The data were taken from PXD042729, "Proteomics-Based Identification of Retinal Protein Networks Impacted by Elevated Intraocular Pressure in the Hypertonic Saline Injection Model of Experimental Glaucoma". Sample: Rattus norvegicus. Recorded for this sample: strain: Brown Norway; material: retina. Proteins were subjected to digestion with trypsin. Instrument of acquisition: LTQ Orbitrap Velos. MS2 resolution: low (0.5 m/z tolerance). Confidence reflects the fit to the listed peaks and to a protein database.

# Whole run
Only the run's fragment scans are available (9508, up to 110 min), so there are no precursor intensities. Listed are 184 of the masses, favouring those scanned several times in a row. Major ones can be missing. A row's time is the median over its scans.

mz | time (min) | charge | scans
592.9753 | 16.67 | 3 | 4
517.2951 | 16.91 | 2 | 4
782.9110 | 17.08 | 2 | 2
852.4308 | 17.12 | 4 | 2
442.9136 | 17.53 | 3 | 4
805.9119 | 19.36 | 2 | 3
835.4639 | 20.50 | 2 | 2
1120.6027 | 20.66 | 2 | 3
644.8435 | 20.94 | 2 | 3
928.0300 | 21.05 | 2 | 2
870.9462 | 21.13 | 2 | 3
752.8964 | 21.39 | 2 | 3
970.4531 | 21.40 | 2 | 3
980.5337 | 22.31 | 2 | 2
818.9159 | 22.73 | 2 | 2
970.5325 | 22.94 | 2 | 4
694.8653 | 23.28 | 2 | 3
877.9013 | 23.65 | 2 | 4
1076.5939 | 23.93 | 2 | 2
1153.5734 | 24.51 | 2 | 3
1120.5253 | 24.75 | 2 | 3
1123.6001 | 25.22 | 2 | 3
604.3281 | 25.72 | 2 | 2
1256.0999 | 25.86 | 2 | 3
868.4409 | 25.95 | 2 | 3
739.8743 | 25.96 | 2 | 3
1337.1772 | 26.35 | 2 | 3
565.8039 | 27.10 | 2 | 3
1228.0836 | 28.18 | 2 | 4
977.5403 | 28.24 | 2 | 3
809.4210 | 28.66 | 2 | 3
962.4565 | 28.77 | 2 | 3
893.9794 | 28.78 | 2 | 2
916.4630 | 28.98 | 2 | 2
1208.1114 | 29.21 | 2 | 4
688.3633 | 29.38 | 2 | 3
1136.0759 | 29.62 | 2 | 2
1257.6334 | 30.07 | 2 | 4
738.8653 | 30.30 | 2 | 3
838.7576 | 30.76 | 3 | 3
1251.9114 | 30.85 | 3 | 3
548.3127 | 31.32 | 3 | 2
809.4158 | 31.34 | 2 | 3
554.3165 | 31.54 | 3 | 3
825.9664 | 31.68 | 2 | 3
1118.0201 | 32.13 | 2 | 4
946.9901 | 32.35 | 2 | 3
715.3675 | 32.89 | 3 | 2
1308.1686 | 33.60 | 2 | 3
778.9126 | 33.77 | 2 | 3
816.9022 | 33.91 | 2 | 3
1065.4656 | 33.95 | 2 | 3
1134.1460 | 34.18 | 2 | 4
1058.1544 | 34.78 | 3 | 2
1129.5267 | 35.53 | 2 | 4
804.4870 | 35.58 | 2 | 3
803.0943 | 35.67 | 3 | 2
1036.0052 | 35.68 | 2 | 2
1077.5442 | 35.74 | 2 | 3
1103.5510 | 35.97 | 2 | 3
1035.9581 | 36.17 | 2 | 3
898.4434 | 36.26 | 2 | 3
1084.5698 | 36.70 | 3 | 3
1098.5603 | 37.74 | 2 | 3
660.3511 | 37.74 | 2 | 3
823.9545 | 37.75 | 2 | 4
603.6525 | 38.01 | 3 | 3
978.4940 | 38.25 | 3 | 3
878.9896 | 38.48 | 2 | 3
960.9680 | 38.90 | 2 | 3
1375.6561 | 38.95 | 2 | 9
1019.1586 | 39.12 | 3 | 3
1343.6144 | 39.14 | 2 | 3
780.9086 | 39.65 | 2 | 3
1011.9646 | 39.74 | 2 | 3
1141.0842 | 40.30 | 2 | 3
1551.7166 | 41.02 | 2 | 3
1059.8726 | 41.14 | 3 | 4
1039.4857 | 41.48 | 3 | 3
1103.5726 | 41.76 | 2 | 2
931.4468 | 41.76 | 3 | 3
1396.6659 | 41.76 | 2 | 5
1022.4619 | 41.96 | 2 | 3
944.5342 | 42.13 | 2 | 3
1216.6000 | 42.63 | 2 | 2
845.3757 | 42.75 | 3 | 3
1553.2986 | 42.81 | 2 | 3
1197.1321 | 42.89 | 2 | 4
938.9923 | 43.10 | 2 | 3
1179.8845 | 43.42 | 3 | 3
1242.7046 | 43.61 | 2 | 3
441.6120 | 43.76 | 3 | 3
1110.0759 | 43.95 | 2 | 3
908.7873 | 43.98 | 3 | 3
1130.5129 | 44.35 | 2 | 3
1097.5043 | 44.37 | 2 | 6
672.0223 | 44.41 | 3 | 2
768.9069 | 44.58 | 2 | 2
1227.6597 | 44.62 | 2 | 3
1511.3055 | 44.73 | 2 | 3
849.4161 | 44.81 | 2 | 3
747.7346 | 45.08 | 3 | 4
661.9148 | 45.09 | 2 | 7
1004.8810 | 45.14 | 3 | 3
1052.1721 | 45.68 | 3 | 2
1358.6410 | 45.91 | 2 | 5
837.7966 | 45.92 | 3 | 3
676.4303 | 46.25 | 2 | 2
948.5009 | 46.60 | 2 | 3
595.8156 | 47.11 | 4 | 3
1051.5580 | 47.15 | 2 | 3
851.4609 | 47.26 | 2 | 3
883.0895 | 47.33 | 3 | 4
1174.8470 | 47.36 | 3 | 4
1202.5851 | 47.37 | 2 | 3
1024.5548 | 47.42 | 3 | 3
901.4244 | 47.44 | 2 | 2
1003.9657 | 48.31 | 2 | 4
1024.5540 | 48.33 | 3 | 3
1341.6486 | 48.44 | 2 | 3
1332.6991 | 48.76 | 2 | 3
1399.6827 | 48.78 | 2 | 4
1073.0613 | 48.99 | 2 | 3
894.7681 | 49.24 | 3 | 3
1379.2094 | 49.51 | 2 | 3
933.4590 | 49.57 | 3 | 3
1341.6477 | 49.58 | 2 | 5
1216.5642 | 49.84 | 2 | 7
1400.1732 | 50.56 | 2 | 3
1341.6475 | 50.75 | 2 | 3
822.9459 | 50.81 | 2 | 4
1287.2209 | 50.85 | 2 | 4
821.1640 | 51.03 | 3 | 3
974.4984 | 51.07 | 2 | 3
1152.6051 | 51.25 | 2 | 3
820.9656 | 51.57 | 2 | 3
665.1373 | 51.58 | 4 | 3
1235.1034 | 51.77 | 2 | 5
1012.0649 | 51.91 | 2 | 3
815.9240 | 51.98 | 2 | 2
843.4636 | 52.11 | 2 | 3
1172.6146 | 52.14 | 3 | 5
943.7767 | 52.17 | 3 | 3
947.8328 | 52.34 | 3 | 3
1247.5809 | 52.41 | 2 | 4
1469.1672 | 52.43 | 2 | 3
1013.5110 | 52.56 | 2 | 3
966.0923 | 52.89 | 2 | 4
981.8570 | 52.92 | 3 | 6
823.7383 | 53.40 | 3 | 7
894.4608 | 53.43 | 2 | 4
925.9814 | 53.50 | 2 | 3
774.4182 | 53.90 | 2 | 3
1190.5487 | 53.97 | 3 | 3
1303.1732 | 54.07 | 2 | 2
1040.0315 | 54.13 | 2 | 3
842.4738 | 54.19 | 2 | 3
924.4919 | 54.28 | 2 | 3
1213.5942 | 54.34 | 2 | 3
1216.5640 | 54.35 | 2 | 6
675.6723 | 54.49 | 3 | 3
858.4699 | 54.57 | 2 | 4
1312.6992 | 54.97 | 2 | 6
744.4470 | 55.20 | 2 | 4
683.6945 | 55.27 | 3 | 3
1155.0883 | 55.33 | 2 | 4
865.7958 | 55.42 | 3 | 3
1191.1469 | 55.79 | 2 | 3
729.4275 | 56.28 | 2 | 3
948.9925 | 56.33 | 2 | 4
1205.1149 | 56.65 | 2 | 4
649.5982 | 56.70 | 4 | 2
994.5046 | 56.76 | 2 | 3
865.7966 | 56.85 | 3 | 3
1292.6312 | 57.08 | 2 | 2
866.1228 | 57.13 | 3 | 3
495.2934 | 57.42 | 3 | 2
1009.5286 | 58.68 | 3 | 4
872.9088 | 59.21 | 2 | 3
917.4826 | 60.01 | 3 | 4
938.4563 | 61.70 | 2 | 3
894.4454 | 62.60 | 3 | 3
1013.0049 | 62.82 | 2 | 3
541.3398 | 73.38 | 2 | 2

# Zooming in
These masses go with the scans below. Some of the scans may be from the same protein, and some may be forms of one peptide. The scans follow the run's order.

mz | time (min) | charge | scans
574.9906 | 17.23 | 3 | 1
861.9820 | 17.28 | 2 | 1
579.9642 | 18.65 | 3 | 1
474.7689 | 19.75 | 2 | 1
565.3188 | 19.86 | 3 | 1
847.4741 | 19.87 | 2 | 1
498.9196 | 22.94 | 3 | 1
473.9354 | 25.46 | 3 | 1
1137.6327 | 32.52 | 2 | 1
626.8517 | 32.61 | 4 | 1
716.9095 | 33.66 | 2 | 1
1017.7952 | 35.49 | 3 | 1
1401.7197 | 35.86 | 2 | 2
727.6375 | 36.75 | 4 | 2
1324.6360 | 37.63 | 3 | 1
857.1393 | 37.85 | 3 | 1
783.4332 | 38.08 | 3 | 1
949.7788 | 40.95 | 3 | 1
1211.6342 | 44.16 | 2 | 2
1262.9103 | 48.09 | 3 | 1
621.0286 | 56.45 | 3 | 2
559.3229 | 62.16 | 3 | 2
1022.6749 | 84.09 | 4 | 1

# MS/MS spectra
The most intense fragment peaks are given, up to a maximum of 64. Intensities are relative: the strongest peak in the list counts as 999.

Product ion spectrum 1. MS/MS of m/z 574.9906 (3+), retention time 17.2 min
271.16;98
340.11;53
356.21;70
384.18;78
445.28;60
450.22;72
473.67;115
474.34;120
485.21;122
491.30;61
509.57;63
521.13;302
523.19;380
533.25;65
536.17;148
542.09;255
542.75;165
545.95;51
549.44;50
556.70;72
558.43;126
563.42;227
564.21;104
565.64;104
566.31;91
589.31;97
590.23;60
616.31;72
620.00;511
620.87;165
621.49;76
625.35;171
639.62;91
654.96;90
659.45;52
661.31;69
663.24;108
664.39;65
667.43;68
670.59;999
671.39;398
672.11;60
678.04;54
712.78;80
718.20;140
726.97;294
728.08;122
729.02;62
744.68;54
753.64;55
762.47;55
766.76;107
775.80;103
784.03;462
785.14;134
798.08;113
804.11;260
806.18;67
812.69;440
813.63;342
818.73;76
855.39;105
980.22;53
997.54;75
Peak identities: 474.34: y4, 589.31: y5, 855.39: y7, 521.13: y9++, 620.00: y11++, 670.59: y12++, 726.97: y13++, 784.03: y14++, 523.19: y14+++, 812.69: y15++, 542.09: y15+++, 271.16: b3, 384.18: b4, 485.21: b5, 997.54: b10, 625.35: b12++, 566.31: b6-H2O
Proposed sequence: VGNLTVVGKEHDSVLR
P(correct): 0.99
Competing matches: none close
Protein: Aspartate aminotransferase, cytoplasmic (Got1, P13221)

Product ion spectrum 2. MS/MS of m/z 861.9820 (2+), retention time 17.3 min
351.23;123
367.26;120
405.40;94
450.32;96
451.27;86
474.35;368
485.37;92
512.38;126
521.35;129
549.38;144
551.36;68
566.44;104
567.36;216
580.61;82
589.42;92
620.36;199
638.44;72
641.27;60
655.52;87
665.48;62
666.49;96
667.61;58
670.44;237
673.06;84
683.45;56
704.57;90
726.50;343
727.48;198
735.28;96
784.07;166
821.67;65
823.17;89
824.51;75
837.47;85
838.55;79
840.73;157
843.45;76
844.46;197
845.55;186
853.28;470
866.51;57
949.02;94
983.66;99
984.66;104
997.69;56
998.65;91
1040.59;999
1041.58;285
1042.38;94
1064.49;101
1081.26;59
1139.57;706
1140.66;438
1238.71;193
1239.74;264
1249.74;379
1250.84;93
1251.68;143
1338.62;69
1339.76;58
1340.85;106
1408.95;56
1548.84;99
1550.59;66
Same neutral mass as scan 1, at another charge and at about the same time. Recurring here: that scan's b5, b10, y4, y5, y12++ and y14++.
Peak identities: 474.35: y4, 589.42: y5, 726.50: y6, 983.66: y8, 1040.59: y9, 1139.57: y10, 1238.71: y11, 670.44: y12++, 784.07: y14++, 485.37: b5, 683.45: b7, 997.69: b10, 1249.74: b12, 1548.84: b15, 837.47: y7-H2O, 367.26: b4-NH3, 566.44: b6-H2O, 567.36: b6-NH3, 665.48: b7-H2O, 666.49: b7-NH3, 655.52: a7, 853.28: prec-H2O++, 727.48: y6 iso1, 1041.58: y9 iso1, 1140.66: y10 iso1, 1250.84: b12 iso1
Proposed sequence: VGNLTVVGKEHDSVLR
P(correct): 0.99
Competing matches: none close
Protein: Aspartate aminotransferase, cytoplasmic (Got1, P13221)

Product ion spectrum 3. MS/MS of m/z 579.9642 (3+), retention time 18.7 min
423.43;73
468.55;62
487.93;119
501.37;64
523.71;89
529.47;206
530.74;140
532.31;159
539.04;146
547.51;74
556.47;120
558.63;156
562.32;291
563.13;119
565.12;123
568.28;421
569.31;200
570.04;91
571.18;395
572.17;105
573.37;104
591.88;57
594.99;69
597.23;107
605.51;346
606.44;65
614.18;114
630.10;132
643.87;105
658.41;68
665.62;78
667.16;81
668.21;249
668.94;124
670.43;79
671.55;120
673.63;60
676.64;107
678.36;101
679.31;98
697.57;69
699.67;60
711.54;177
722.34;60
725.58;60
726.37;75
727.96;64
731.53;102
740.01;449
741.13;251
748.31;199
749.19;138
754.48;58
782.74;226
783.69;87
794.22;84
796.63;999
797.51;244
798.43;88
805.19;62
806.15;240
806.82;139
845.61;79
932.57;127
Peak identities: 570.04: y10++, 605.51: y11++, 711.54: b13++, 740.01: b14++, 796.63: b15++ or y7
Proposed sequence: SRGVEAARDNMFSGLK
P(correct): 0.99
Competing matches: none close
Protein: Glucose-6-phosphate isomerase (Gpi, Q6P6V0)

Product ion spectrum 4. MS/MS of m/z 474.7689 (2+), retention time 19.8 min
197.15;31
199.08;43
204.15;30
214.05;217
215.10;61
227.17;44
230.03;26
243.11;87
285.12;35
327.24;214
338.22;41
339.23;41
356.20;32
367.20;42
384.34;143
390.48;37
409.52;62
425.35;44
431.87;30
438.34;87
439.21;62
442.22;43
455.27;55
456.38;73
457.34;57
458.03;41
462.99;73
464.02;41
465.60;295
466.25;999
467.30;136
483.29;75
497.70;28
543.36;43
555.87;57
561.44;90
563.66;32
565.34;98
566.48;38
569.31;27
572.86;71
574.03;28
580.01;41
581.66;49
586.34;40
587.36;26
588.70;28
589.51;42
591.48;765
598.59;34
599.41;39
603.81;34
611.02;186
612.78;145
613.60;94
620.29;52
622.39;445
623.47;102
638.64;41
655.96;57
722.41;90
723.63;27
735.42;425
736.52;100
Peak identities: 338.22: y2, 466.25: y4, 565.34: y5, 622.39: y6, 735.42: y7, 214.05: b2, 327.24: b3, 384.34: b4, 483.29: b5, 197.15: b2-NH3, 367.20: b4-NH3, 465.60: prec-H2O++, 467.30: y4 iso1, 566.48: y5 iso1, 623.47: y6 iso1, 736.52: y7 iso1
Proposed sequence: VNLGVGAYR
P(correct): 0.99
Competing matches: none close
Protein: Aspartate aminotransferase, cytoplasmic (Got1, P13221)

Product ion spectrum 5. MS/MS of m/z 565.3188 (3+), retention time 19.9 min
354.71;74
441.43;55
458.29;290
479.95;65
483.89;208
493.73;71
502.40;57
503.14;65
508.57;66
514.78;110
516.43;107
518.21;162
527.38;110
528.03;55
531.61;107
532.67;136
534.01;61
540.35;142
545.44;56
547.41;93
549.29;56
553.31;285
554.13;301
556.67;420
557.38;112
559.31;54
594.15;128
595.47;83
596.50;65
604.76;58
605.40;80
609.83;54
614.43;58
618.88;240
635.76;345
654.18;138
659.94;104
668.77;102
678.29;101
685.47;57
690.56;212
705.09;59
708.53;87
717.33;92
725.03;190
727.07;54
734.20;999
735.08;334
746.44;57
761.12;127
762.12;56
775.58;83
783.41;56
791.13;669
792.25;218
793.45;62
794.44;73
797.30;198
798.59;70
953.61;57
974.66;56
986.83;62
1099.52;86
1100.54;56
Peak identities: 458.29: y4, 595.47: y5, 708.53: y6, 354.71: y6++, 518.21: y9++, 690.56: y12++, 734.20: y13++, 791.13: y14++, 545.44: b5, 493.73: b9++, 1099.52: b10, 618.88: b11++, 668.77: b12++, 725.03: y13-H2O++, 1100.54: b10 iso1
Proposed sequence: INSTEDRAVLHVALR
P(correct): 0.99
Competing matches: none close
Protein: Glucose-6-phosphate isomerase (Gpi, Q6P6V0)

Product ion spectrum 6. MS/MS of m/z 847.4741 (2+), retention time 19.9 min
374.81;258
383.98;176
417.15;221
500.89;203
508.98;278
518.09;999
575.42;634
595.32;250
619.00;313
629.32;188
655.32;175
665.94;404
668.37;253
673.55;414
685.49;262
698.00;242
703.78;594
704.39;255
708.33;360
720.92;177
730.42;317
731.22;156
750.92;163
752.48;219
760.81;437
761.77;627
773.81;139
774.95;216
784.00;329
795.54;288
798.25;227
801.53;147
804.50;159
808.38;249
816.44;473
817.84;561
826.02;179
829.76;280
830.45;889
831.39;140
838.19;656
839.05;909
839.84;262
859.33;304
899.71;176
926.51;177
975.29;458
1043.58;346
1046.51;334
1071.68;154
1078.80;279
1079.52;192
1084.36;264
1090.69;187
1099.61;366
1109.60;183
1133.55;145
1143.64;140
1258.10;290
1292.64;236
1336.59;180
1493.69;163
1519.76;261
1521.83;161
The same neutral mass as scan 5, at another charge and at about the same time. The peaks in common include scan 5's b10, b11++, y5, y6 and y9++.
Peak identities: 595.32: y5, 708.33: y6, 518.09: y9++, 575.42: y10++, 816.44: b7, 1099.61: b10, 619.00: b11++, 1519.76: b14, 798.25: b7-H2O, 838.19: prec-H2O++
Proposed sequence: INSTEDRAVLHVALR
P(correct): 0.98
Competing matches: none close
Protein: Glucose-6-phosphate isomerase (Gpi, Q6P6V0)

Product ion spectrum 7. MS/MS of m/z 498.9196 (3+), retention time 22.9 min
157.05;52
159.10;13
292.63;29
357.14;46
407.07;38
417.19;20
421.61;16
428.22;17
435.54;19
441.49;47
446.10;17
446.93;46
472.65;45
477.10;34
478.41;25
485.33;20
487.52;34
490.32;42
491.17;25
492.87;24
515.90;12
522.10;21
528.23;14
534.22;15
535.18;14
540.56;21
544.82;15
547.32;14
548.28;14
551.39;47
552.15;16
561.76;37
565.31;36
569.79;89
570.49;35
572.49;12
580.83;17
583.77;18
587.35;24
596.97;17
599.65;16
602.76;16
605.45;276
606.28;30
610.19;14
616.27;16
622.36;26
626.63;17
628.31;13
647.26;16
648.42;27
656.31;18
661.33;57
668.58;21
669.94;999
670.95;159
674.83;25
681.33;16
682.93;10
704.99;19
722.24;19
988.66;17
Peak identities: 551.39: y5, 569.79: y10++, 605.45: y11++, 669.94: y12++, 157.05: b2, 357.14: b4, 292.63: b6++, 407.07: b8++, 472.65: b9++, 674.83: b13++
Proposed sequence: GVEAARDNMFSGLK
P(correct): 0.99
Competing matches: none close
Protein: Glucose-6-phosphate isomerase (Gpi, Q6P6V0)

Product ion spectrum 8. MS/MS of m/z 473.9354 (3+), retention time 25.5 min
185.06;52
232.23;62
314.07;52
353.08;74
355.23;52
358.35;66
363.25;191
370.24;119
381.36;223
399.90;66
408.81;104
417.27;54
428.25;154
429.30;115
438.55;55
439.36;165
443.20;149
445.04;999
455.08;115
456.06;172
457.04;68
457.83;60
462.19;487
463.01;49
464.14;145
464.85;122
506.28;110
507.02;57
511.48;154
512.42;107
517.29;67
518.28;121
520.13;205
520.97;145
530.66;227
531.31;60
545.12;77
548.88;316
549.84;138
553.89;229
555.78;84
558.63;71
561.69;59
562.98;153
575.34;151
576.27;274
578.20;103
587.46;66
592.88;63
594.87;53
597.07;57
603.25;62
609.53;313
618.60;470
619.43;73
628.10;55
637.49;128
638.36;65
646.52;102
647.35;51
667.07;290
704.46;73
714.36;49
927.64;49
Peak identities: 381.36: y3, 553.89: y9++, 618.60: y10++, 667.07: y11++, 445.04: y11+++, 185.06: b2, 314.07: b3, 443.20: b4, 464.14: b8++, 520.13: b9++, 637.49: b11++, 363.25: y3-H2O, 609.53: y10-H2O++, 511.48: b9-H2O++
Proposed sequence: SPEELEKLLPHK
P(correct): 0.99
Competing matches: none close
Protein: Glucose-6-phosphate isomerase (Gpi, Q6P6V0)

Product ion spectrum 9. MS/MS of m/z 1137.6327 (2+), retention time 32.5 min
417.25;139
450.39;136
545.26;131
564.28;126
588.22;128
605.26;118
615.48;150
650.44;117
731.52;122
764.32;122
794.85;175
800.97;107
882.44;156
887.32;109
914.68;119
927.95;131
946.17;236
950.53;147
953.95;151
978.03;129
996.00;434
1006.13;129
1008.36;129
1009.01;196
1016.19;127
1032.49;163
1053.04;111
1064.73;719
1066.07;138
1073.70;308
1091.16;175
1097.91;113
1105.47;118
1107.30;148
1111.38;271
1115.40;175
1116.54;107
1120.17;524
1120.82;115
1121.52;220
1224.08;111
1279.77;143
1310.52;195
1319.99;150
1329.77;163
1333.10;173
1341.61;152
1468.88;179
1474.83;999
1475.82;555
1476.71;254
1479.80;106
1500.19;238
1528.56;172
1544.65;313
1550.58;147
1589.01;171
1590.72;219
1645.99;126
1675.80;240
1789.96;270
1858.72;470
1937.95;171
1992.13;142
Peak identities: 417.25: y4, 545.26: y5, 731.52: y6, 1474.83: y12, 1589.01: y13, 794.85: y13++, 1675.80: y14, 996.00: y17++, 1064.73: b19++, 1121.52: b11-H2O, 1475.82: y12 iso1
Proposed sequence: IVATTLSNPELFKEWKGNVK
P(correct): 0.90
Competing matches: none close
Protein: Aspartate aminotransferase, cytoplasmic (Got1, P13221)

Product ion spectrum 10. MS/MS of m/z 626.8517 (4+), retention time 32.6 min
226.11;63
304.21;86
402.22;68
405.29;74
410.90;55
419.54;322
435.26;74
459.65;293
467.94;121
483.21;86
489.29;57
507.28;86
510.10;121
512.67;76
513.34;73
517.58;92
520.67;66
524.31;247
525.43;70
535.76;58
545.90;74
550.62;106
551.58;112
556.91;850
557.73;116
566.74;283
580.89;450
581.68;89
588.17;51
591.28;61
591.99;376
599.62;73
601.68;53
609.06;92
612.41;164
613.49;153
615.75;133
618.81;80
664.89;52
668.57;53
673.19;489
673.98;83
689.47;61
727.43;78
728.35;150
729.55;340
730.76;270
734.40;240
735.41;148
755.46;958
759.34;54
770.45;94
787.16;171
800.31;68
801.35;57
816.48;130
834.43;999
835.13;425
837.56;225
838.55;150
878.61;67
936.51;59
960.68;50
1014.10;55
Peak identities: 729.55: y13++, 834.43: y15++, 556.91: y15+++, 612.41: b6, 837.56: b8, 419.54: b8++, 467.94: b9++, 580.89: b11++, 878.61: b17++, 1014.10: b20++, 507.28: b5-H2O, 226.11: a2, 524.31: b10++ or y14+++, 673.19: y12++ or b13++, 838.55: b8 iso1
Proposed sequence: RPGTLSPQPLLSPQDPAALSFRR
P(correct): 0.99
Competing matches: none close
Protein: Purkinje cell protein 2 (Pcp2, A0A8I5ZW35)

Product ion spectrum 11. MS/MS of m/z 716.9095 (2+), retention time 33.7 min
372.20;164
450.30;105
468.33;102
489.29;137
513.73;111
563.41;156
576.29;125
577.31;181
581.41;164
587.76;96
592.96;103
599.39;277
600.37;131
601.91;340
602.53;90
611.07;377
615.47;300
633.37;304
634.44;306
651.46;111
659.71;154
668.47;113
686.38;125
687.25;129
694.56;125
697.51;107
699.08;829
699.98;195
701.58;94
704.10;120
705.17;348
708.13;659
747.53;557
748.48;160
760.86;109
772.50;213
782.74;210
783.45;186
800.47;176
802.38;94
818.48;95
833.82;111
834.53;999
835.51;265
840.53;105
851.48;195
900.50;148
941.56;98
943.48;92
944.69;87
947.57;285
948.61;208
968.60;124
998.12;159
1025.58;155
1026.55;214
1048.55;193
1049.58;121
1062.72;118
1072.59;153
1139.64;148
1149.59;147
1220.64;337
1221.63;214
Against scan 9, the neutral mass is about 841.45 Da lighter. Shifted by that mass: that scan's y12 to 633.37 (y5 here), y13 to 747.53 (y6 here), y14 to 834.53 (y7 here).
Peak identities: 633.37: y5, 747.53: y6, 834.53: y7, 947.57: y8, 1048.55: y9, 1149.59: y10, 1220.64: y11, 611.07: y11++, 599.39: b6, 686.38: b7, 800.47: b8, 1026.55: b10, 1139.64: b11, 468.33: b5-H2O, 581.41: b6-H2O, 668.47: b7-H2O, 783.45: b8-NH3, 772.50: a8, 708.13: prec-H2O++, 600.37: b6 iso1, 748.48: y6 iso1, 835.51: y7 iso1, 948.61: y8 iso1, 1049.58: y9 iso1, 1221.63: y11 iso1
Proposed sequence: IVATTLSNPELFK
P(correct): 0.99
Competing matches: none close
Protein: Aspartate aminotransferase, cytoplasmic (Got1, P13221)

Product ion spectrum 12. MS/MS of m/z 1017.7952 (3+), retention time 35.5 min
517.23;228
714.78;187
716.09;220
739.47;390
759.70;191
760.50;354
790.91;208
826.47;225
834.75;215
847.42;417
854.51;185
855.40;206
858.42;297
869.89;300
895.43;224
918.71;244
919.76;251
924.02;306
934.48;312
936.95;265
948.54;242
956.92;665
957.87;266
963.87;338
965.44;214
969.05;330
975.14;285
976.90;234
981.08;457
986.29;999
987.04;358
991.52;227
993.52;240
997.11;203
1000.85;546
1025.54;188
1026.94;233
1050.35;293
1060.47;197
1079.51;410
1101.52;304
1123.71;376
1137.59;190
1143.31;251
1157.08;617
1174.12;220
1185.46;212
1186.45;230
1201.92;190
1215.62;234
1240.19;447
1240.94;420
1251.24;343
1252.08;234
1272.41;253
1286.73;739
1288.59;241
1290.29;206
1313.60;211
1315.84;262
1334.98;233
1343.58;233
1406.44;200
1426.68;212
Peak identities: 739.47: y7, 895.43: y9, 1313.60: y12, 1426.68: y13, 847.42: b7, 869.89: b15++, 934.48: b16++, 1157.08: b20++, 1185.46: b21++, 790.91: b21+++, 1251.24: b22++, 1286.73: b23++, 1343.58: b24++
Proposed sequence: KSEEEEDASKDTYIIEC(+57.02)EGVGMANPHL
P(correct): 0.90
Competing matches: none close
Protein: RNA 3'-terminal phosphate cyclase (Rtca, A0A8I6AF49)

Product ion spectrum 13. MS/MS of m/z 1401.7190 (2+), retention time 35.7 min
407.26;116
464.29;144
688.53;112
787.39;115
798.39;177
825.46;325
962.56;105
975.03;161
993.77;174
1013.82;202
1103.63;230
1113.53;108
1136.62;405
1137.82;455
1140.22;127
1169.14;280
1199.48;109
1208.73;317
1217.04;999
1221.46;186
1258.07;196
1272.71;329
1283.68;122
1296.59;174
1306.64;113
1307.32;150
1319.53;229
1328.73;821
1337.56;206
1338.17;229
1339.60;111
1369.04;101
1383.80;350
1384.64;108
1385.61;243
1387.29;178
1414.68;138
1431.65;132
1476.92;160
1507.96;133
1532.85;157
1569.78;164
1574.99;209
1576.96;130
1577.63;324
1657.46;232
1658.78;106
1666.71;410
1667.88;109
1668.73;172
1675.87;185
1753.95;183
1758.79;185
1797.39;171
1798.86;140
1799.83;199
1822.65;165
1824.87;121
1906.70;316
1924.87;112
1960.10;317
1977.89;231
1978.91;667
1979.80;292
Peak identities: 407.26: y3, 464.29: y4, 962.56: y9, 1136.62: y11, 1576.96: y15, 1675.87: y16, 1977.89: y20, 1103.63: y22++, 1217.04: y24++, 1337.56: y26++, 825.46: b7, 1414.68: b14, 1666.71: b16, 1753.95: b17, 1113.53: b22++, 1658.78: y16-NH3, 1208.73: b12-H2O, 1924.87: b19-NH3, 1328.73: b26++ or y26-H2O++, 1667.88: b16 iso1
Proposed sequence: KIEPELDGSSAVTSHDSSTNGLIGFIK
P(correct): 0.99
Competing matches: none close
Protein: Glucose-6-phosphate isomerase (Gpi, Q6P6V0)

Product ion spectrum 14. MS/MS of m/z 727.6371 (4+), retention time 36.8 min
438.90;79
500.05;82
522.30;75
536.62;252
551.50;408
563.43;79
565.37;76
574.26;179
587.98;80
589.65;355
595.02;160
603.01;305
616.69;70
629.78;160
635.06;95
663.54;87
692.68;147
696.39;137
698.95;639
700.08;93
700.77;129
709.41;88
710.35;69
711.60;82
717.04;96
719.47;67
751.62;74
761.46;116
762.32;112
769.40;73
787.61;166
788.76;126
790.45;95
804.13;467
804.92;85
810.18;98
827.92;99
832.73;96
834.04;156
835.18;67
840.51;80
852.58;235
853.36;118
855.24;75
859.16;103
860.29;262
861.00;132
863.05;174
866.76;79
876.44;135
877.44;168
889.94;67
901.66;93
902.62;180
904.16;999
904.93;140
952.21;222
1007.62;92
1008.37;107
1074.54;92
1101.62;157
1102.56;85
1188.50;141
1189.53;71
Peak identities: 522.30: y4, 761.46: y7, 876.44: y8, 438.90: y8++, 1101.62: y10, 551.50: y10++, 1188.50: y11, 595.02: y11++, 635.06: b12++, 698.95: b13++, 804.13: b15++, 904.16: b17++, 603.01: b17+++, 1007.62: b19-H2O++, 1102.56: y10 iso1, 1189.53: y11 iso1
Proposed sequence: DGMQKRPGTLSPQPLLSPQDPAALSFR
P(correct): 0.90
Competing matches: none close
Protein: Purkinje cell protein 2 (Pcp2, A0A8I5ZW35)

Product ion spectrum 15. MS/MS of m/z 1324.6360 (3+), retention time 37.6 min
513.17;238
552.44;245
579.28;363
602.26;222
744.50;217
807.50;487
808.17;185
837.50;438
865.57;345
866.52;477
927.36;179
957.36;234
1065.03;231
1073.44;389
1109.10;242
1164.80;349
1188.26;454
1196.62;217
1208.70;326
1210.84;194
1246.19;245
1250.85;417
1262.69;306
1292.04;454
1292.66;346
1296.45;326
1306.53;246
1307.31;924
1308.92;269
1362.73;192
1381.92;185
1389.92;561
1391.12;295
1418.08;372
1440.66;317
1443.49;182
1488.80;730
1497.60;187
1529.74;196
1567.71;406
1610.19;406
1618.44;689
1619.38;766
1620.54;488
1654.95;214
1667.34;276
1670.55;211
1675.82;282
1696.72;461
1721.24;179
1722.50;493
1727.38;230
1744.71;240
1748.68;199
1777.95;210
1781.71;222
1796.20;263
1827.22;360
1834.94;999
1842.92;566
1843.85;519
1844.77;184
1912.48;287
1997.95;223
Peak identities: 1073.44: y19++, 807.50: y22+++, 1292.04: y23++, 1389.92: y25++, 1440.66: y26++, 1497.60: y27++, 1618.44: y29++, 1675.82: y30++, 1262.69: y34+++, 1296.45: b22++, 1619.38: b29++, 1721.24: b31++, 1842.92: b33++, 1744.71: y16-NH3, 1362.73: a12, 1381.92: y13 or b24++
Proposed sequence: WYNGTDNKNTPVYVSSPTWENHNGVFSAAGFKDIR
P(correct): 0.90
Competing matches: none close
Protein: Aspartate aminotransferase, cytoplasmic (Got1, P13221)

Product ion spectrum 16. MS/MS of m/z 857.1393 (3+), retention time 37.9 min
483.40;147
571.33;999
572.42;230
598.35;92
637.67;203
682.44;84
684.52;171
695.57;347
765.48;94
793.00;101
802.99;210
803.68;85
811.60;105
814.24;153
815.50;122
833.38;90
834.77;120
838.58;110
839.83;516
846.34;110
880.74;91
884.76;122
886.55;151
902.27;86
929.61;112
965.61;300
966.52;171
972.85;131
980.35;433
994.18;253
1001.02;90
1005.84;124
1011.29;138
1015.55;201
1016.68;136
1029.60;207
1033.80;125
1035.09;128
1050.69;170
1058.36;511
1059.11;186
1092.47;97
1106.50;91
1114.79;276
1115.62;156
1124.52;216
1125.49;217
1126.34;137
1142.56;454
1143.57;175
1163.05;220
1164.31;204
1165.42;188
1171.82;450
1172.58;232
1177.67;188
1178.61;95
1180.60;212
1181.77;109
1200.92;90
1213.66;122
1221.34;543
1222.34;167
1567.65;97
Peak identities: 682.44: y6, 965.61: y8, 483.40: y8++, 1180.60: y10, 834.77: y14++, 980.35: y17++, 1029.60: y18++, 1114.79: y20++, 1171.82: y21++, 1221.34: y22++, 902.27: b9, 637.67: b12++, 695.57: b13++, 802.99: b15++, 994.18: b18++, 1050.69: b19++, 571.33: b11-H2O++, 1058.36: y19++ or b10, 966.52: y8 iso1, 1181.77: y10 iso1
Proposed sequence: KVNLGVGAYRTDDSQPWVLPVVR
P(correct): 0.99
Competing matches: none close
Protein: Aspartate aminotransferase, cytoplasmic (Got1, P13221)

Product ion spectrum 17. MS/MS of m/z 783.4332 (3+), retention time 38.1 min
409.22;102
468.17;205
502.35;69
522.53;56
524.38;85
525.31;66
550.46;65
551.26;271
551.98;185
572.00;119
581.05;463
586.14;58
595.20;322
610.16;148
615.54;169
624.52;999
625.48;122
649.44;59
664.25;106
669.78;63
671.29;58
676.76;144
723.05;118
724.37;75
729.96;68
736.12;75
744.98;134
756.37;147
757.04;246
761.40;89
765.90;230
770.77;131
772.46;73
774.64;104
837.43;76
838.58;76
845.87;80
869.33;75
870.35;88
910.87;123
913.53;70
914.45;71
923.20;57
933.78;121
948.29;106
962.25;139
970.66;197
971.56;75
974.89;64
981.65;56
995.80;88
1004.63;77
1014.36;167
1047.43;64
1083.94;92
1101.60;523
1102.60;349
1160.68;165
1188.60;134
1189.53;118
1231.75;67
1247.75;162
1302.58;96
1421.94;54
Relative to scan 10, the neutral mass is about 156.10 Da lighter. Recurring here: that scan's b8, b9++, b11++ and b20++. Shifted by that mass, divided by the ion's charge: scan 10's y15++ to 756.37 (y14++ here).
Peak identities: 409.22: y3, 664.25: y6, 761.40: y7, 1004.63: y9, 1101.60: y10, 551.26: y10++, 1188.60: y11, 595.20: y11++, 756.37: y14++, 837.43: b8, 468.17: b9++, 1047.43: b10, 524.38: b10++, 1160.68: b11, 581.05: b11++, 1247.75: b12, 624.52: b12++, 970.66: b19++, 1014.36: b20++, 572.00: b11-H2O++, 615.54: b12-H2O++, 1102.60: y10 iso1, 1189.53: y11 iso1
Proposed sequence: RPGTLSPQPLLSPQDPAALSFR
P(correct): 0.99
Competing matches: none close
Protein: Purkinje cell protein 2 (Pcp2, A0A8I5ZW35)

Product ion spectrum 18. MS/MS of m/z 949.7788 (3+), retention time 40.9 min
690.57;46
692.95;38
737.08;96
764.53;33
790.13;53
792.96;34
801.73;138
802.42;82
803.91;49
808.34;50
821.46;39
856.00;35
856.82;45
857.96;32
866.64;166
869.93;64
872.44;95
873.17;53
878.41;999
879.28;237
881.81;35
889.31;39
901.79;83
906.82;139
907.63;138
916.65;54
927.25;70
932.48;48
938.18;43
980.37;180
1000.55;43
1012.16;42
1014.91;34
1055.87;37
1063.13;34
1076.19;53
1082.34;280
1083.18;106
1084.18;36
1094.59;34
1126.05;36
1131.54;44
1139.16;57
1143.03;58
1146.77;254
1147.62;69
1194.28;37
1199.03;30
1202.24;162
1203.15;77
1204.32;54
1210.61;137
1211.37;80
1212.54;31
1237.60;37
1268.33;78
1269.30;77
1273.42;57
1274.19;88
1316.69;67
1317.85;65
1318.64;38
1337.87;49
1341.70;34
Peak identities: 906.82: y15++, 980.37: y16++, 1082.34: y18++, 1146.77: y19++, 1210.61: y20++, 1316.69: y22++, 878.41: y22+++, 889.31: b9, 872.44: b9-NH3 or y22-H2O+++
Proposed sequence: AGSPDQEGFFNLLSHVQGDRMEEQR
P(correct): 0.90
Competing matches: none close
Protein: Purkinje cell protein 2 (Pcp2, A0A8I5ZW35)

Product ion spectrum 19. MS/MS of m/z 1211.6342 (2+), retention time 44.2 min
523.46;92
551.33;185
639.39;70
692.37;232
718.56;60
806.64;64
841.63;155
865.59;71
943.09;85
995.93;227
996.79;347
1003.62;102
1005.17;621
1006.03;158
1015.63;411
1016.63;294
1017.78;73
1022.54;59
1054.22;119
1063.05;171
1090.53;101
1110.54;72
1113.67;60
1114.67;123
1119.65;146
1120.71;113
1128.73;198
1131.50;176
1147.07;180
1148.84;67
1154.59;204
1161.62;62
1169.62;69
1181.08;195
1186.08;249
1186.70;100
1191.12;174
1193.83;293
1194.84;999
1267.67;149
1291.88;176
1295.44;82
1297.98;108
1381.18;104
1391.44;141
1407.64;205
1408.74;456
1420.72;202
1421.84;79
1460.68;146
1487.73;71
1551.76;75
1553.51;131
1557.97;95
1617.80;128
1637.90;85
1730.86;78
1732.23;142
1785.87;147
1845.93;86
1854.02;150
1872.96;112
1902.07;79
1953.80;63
Peak identities: 692.37: y6, 1015.63: y9, 1128.73: y10, 1291.88: y11, 1420.72: y12, 1557.97: y13, 1005.17: y17++, 1119.65: y19++, 551.33: b5, 865.59: b8, 1131.50: b10, 1407.64: b12, 1617.80: b14, 1730.86: b15, 1854.02: y16-H2O, 1113.67: b10-H2O, 1487.73: b13-NH3, 1016.63: y9 iso1, 1421.84: y12 iso1
Proposed sequence: IANDHSLNHEYLPILGLAEFR
P(correct): 0.99
Competing matches: none close
Protein: Aspartate aminotransferase, cytoplasmic (Got1, P13221)

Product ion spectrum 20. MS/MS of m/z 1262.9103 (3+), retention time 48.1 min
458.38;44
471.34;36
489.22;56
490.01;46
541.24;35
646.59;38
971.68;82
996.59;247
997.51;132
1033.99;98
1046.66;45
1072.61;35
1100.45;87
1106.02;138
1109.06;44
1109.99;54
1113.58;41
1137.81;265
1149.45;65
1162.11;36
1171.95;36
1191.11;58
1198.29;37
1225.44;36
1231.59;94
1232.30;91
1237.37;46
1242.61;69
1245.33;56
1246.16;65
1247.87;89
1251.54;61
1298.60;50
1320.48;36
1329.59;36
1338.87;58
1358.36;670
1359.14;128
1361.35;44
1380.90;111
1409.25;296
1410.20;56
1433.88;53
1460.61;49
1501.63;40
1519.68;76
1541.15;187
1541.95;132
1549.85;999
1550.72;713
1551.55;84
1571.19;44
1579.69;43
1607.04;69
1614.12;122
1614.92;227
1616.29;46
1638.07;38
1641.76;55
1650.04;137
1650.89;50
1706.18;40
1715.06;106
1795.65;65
Peak identities: 458.38: y8++, 1046.66: y9, 996.59: y17++, 1109.06: y20++, 1137.81: y21++, 1245.33: y23++, 1358.36: y25++, 1549.85: y29++, 1614.12: y30++, 1650.04: y31++, 489.22: b4, 1072.61: b10, 1298.60: b12, 1795.65: b18, 1247.87: b24++, 471.34: b4-H2O, 1541.15: y29-NH3++ or y29-H2O++
Proposed sequence: C(+57.02)SLQAEPGQTPESQGGPAPEMDNLMDMLANTQGRR
P(correct): 0.90
Competing matches: none close
Protein: Purkinje cell protein 2 (Pcp2, A0A8I5ZW35)

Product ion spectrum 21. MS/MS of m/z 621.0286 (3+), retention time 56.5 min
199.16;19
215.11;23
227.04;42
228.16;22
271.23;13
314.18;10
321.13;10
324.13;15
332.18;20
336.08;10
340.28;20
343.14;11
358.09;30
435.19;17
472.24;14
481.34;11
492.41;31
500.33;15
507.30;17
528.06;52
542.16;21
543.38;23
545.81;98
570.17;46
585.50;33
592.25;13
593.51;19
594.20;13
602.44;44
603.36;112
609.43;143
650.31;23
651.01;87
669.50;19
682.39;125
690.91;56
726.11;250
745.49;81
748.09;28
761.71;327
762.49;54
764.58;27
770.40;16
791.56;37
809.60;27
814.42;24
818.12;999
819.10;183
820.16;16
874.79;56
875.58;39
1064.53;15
Peak identities: 726.11: y13++, 761.71: y14++, 818.12: y15++, 545.81: y15+++, 874.79: y16++, 227.04: b2, 340.28: b3, 543.38: b10++, 690.91: b13-H2O++
Proposed sequence: ILLANFLAQTEALMKGK
P(correct): 0.90
Competing matches: none close
Protein: Glucose-6-phosphate isomerase (Gpi, Q6P6V0)

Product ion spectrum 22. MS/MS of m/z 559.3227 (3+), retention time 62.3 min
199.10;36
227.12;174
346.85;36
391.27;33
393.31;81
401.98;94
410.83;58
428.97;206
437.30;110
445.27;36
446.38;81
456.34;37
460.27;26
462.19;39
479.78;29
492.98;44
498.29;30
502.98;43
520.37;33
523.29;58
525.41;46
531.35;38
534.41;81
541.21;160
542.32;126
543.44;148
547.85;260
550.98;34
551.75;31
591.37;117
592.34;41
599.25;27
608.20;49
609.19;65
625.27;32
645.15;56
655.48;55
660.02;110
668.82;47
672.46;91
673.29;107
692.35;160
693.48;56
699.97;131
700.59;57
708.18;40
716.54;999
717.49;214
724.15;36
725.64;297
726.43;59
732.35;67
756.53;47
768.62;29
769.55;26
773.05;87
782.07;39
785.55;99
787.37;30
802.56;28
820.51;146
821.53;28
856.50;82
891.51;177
Relative to scan 21, the neutral mass is about 185.12 Da lighter. Shared peaks include scan 21's b2 and b10++. Shifted by that mass, divided by the ion's charge: scan 21's y15++ to 725.64 (y13++ here), y16++ to 782.07 (y14++ here).
Peak identities: 391.27: y3, 591.37: y5, 692.35: y6, 820.51: y7, 410.83: y7++, 891.51: y8, 446.38: y8++, 502.98: y9++, 725.64: y13++, 782.07: y14++, 227.12: b2, 525.41: b5, 672.46: b6, 785.55: b7, 856.50: b8, 428.97: b8++, 492.98: b9++, 543.44: b10++, 699.97: b13++, 445.27: y4-NH3, 401.98: y7-H2O++, 437.30: y8-H2O++, 660.02: y12-H2O++, 716.54: y13-H2O++, 773.05: y14-H2O++, 534.41: b10-H2O++, 393.31: b7++ or b4-H2O, 592.34: y5 iso1, 693.48: y6 iso1, 821.53: y7 iso1
Proposed sequence: ILLANFLAQTEALMK
P(correct): 0.99
Competing matches: none close
Protein: Glucose-6-phosphate isomerase (Gpi, Q6P6V0)

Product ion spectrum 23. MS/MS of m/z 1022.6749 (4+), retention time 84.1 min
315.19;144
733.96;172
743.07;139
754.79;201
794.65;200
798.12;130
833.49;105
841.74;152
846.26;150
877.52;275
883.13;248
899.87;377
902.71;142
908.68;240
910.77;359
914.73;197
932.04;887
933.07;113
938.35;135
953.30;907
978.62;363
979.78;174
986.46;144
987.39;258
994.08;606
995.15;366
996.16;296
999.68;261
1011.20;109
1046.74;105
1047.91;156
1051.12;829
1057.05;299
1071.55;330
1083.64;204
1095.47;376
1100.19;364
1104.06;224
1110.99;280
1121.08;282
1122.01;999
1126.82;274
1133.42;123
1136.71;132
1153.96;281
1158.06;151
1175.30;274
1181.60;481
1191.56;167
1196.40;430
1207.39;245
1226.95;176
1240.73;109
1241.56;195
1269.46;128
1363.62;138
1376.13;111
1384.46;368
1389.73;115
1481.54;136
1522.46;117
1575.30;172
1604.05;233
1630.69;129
Peak identities: 938.35: y9, 932.04: b16++, 1604.05: b28++
Proposed sequence: NFC(+57.02)YGGVSNFQNPGC(+57.02)C(+57.02)YGSSFYRPWGSGSGFGYSTY
P(correct): 0.60
Competing matches: none close
Protein: Keratin associated protein 7-1 (Krtap7-1, D4A3G7) (or a close relative), a common contaminant, if the peptide is right

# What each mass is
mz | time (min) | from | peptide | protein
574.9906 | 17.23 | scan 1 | VGNLTVVGKEHDSVLR | Got1
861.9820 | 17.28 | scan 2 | VGNLTVVGKEHDSVLR | Got1
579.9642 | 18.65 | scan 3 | SRGVEAARDNMFSGLK | Gpi
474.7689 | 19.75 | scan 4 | VNLGVGAYR | Got1
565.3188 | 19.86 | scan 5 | INSTEDRAVLHVALR | Gpi
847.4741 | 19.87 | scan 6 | INSTEDRAVLHVALR | Gpi
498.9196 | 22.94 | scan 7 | GVEAARDNMFSGLK | Gpi
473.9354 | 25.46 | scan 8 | SPEELEKLLPHK | Gpi
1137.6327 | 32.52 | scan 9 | IVATTLSNPELFKEWKGNVK | Got1
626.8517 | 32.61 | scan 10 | RPGTLSPQPLLSPQDPAALSFRR | Pcp2
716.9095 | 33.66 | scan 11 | IVATTLSNPELFK | Got1
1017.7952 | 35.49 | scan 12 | KSEEEEDASKDTYIIEC(+57.02)EGVGMANPHL | Rtca
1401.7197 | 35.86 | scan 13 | KIEPELDGSSAVTSHDSSTNGLIGFIK | Gpi
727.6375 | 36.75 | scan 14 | DGMQKRPGTLSPQPLLSPQDPAALSFR | Pcp2
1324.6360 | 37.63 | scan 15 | WYNGTDNKNTPVYVSSPTWENHNGVFSAAGFKDIR | Got1
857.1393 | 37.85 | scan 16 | KVNLGVGAYRTDDSQPWVLPVVR | Got1
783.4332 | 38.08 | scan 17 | RPGTLSPQPLLSPQDPAALSFR | Pcp2
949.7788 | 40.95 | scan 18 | AGSPDQEGFFNLLSHVQGDRMEEQR | Pcp2
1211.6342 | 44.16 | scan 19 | IANDHSLNHEYLPILGLAEFR | Got1
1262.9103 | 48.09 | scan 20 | C(+57.02)SLQAEPGQTPESQGGPAPEMDNLMDMLANTQGRR | Pcp2
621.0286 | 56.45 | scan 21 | ILLANFLAQTEALMKGK | Gpi
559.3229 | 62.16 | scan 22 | ILLANFLAQTEALMK | Gpi
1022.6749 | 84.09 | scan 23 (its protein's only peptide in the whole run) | NFC(+57.02)YGGVSNFQNPGC(+57.02)C(+57.02)YGSSFYRPWGSGSGFGYSTY (uncertain) | Krtap7-1 (or a close relative), a contaminant, if the peptide is right (rests on one peptide)

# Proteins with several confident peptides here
- Scans 1, 2, 4, 9, 11, 15, 16 and 19: 7 peptides of Aspartate aminotransferase, cytoplasmic (Got1, P13221). These scans cover residues 33-55, 61-81, 123-157, 268-283 and 306-325 of its 413 residues.
- Scans 3, 5, 6, 7, 8, 13, 21 and 22: 7 peptides of Glucose-6-phosphate isomerase (Gpi, Q6P6V0). These scans cover residues 74-104, 424-440, 455-466 and 524-550 of its 558 residues.
- Scans 10, 14, 17, 18 and 20: 5 peptides of Purkinje cell protein 2 (Pcp2, A0A8I5ZW35). These scans cover residues 53-112 and 133-160 of its 171 residues.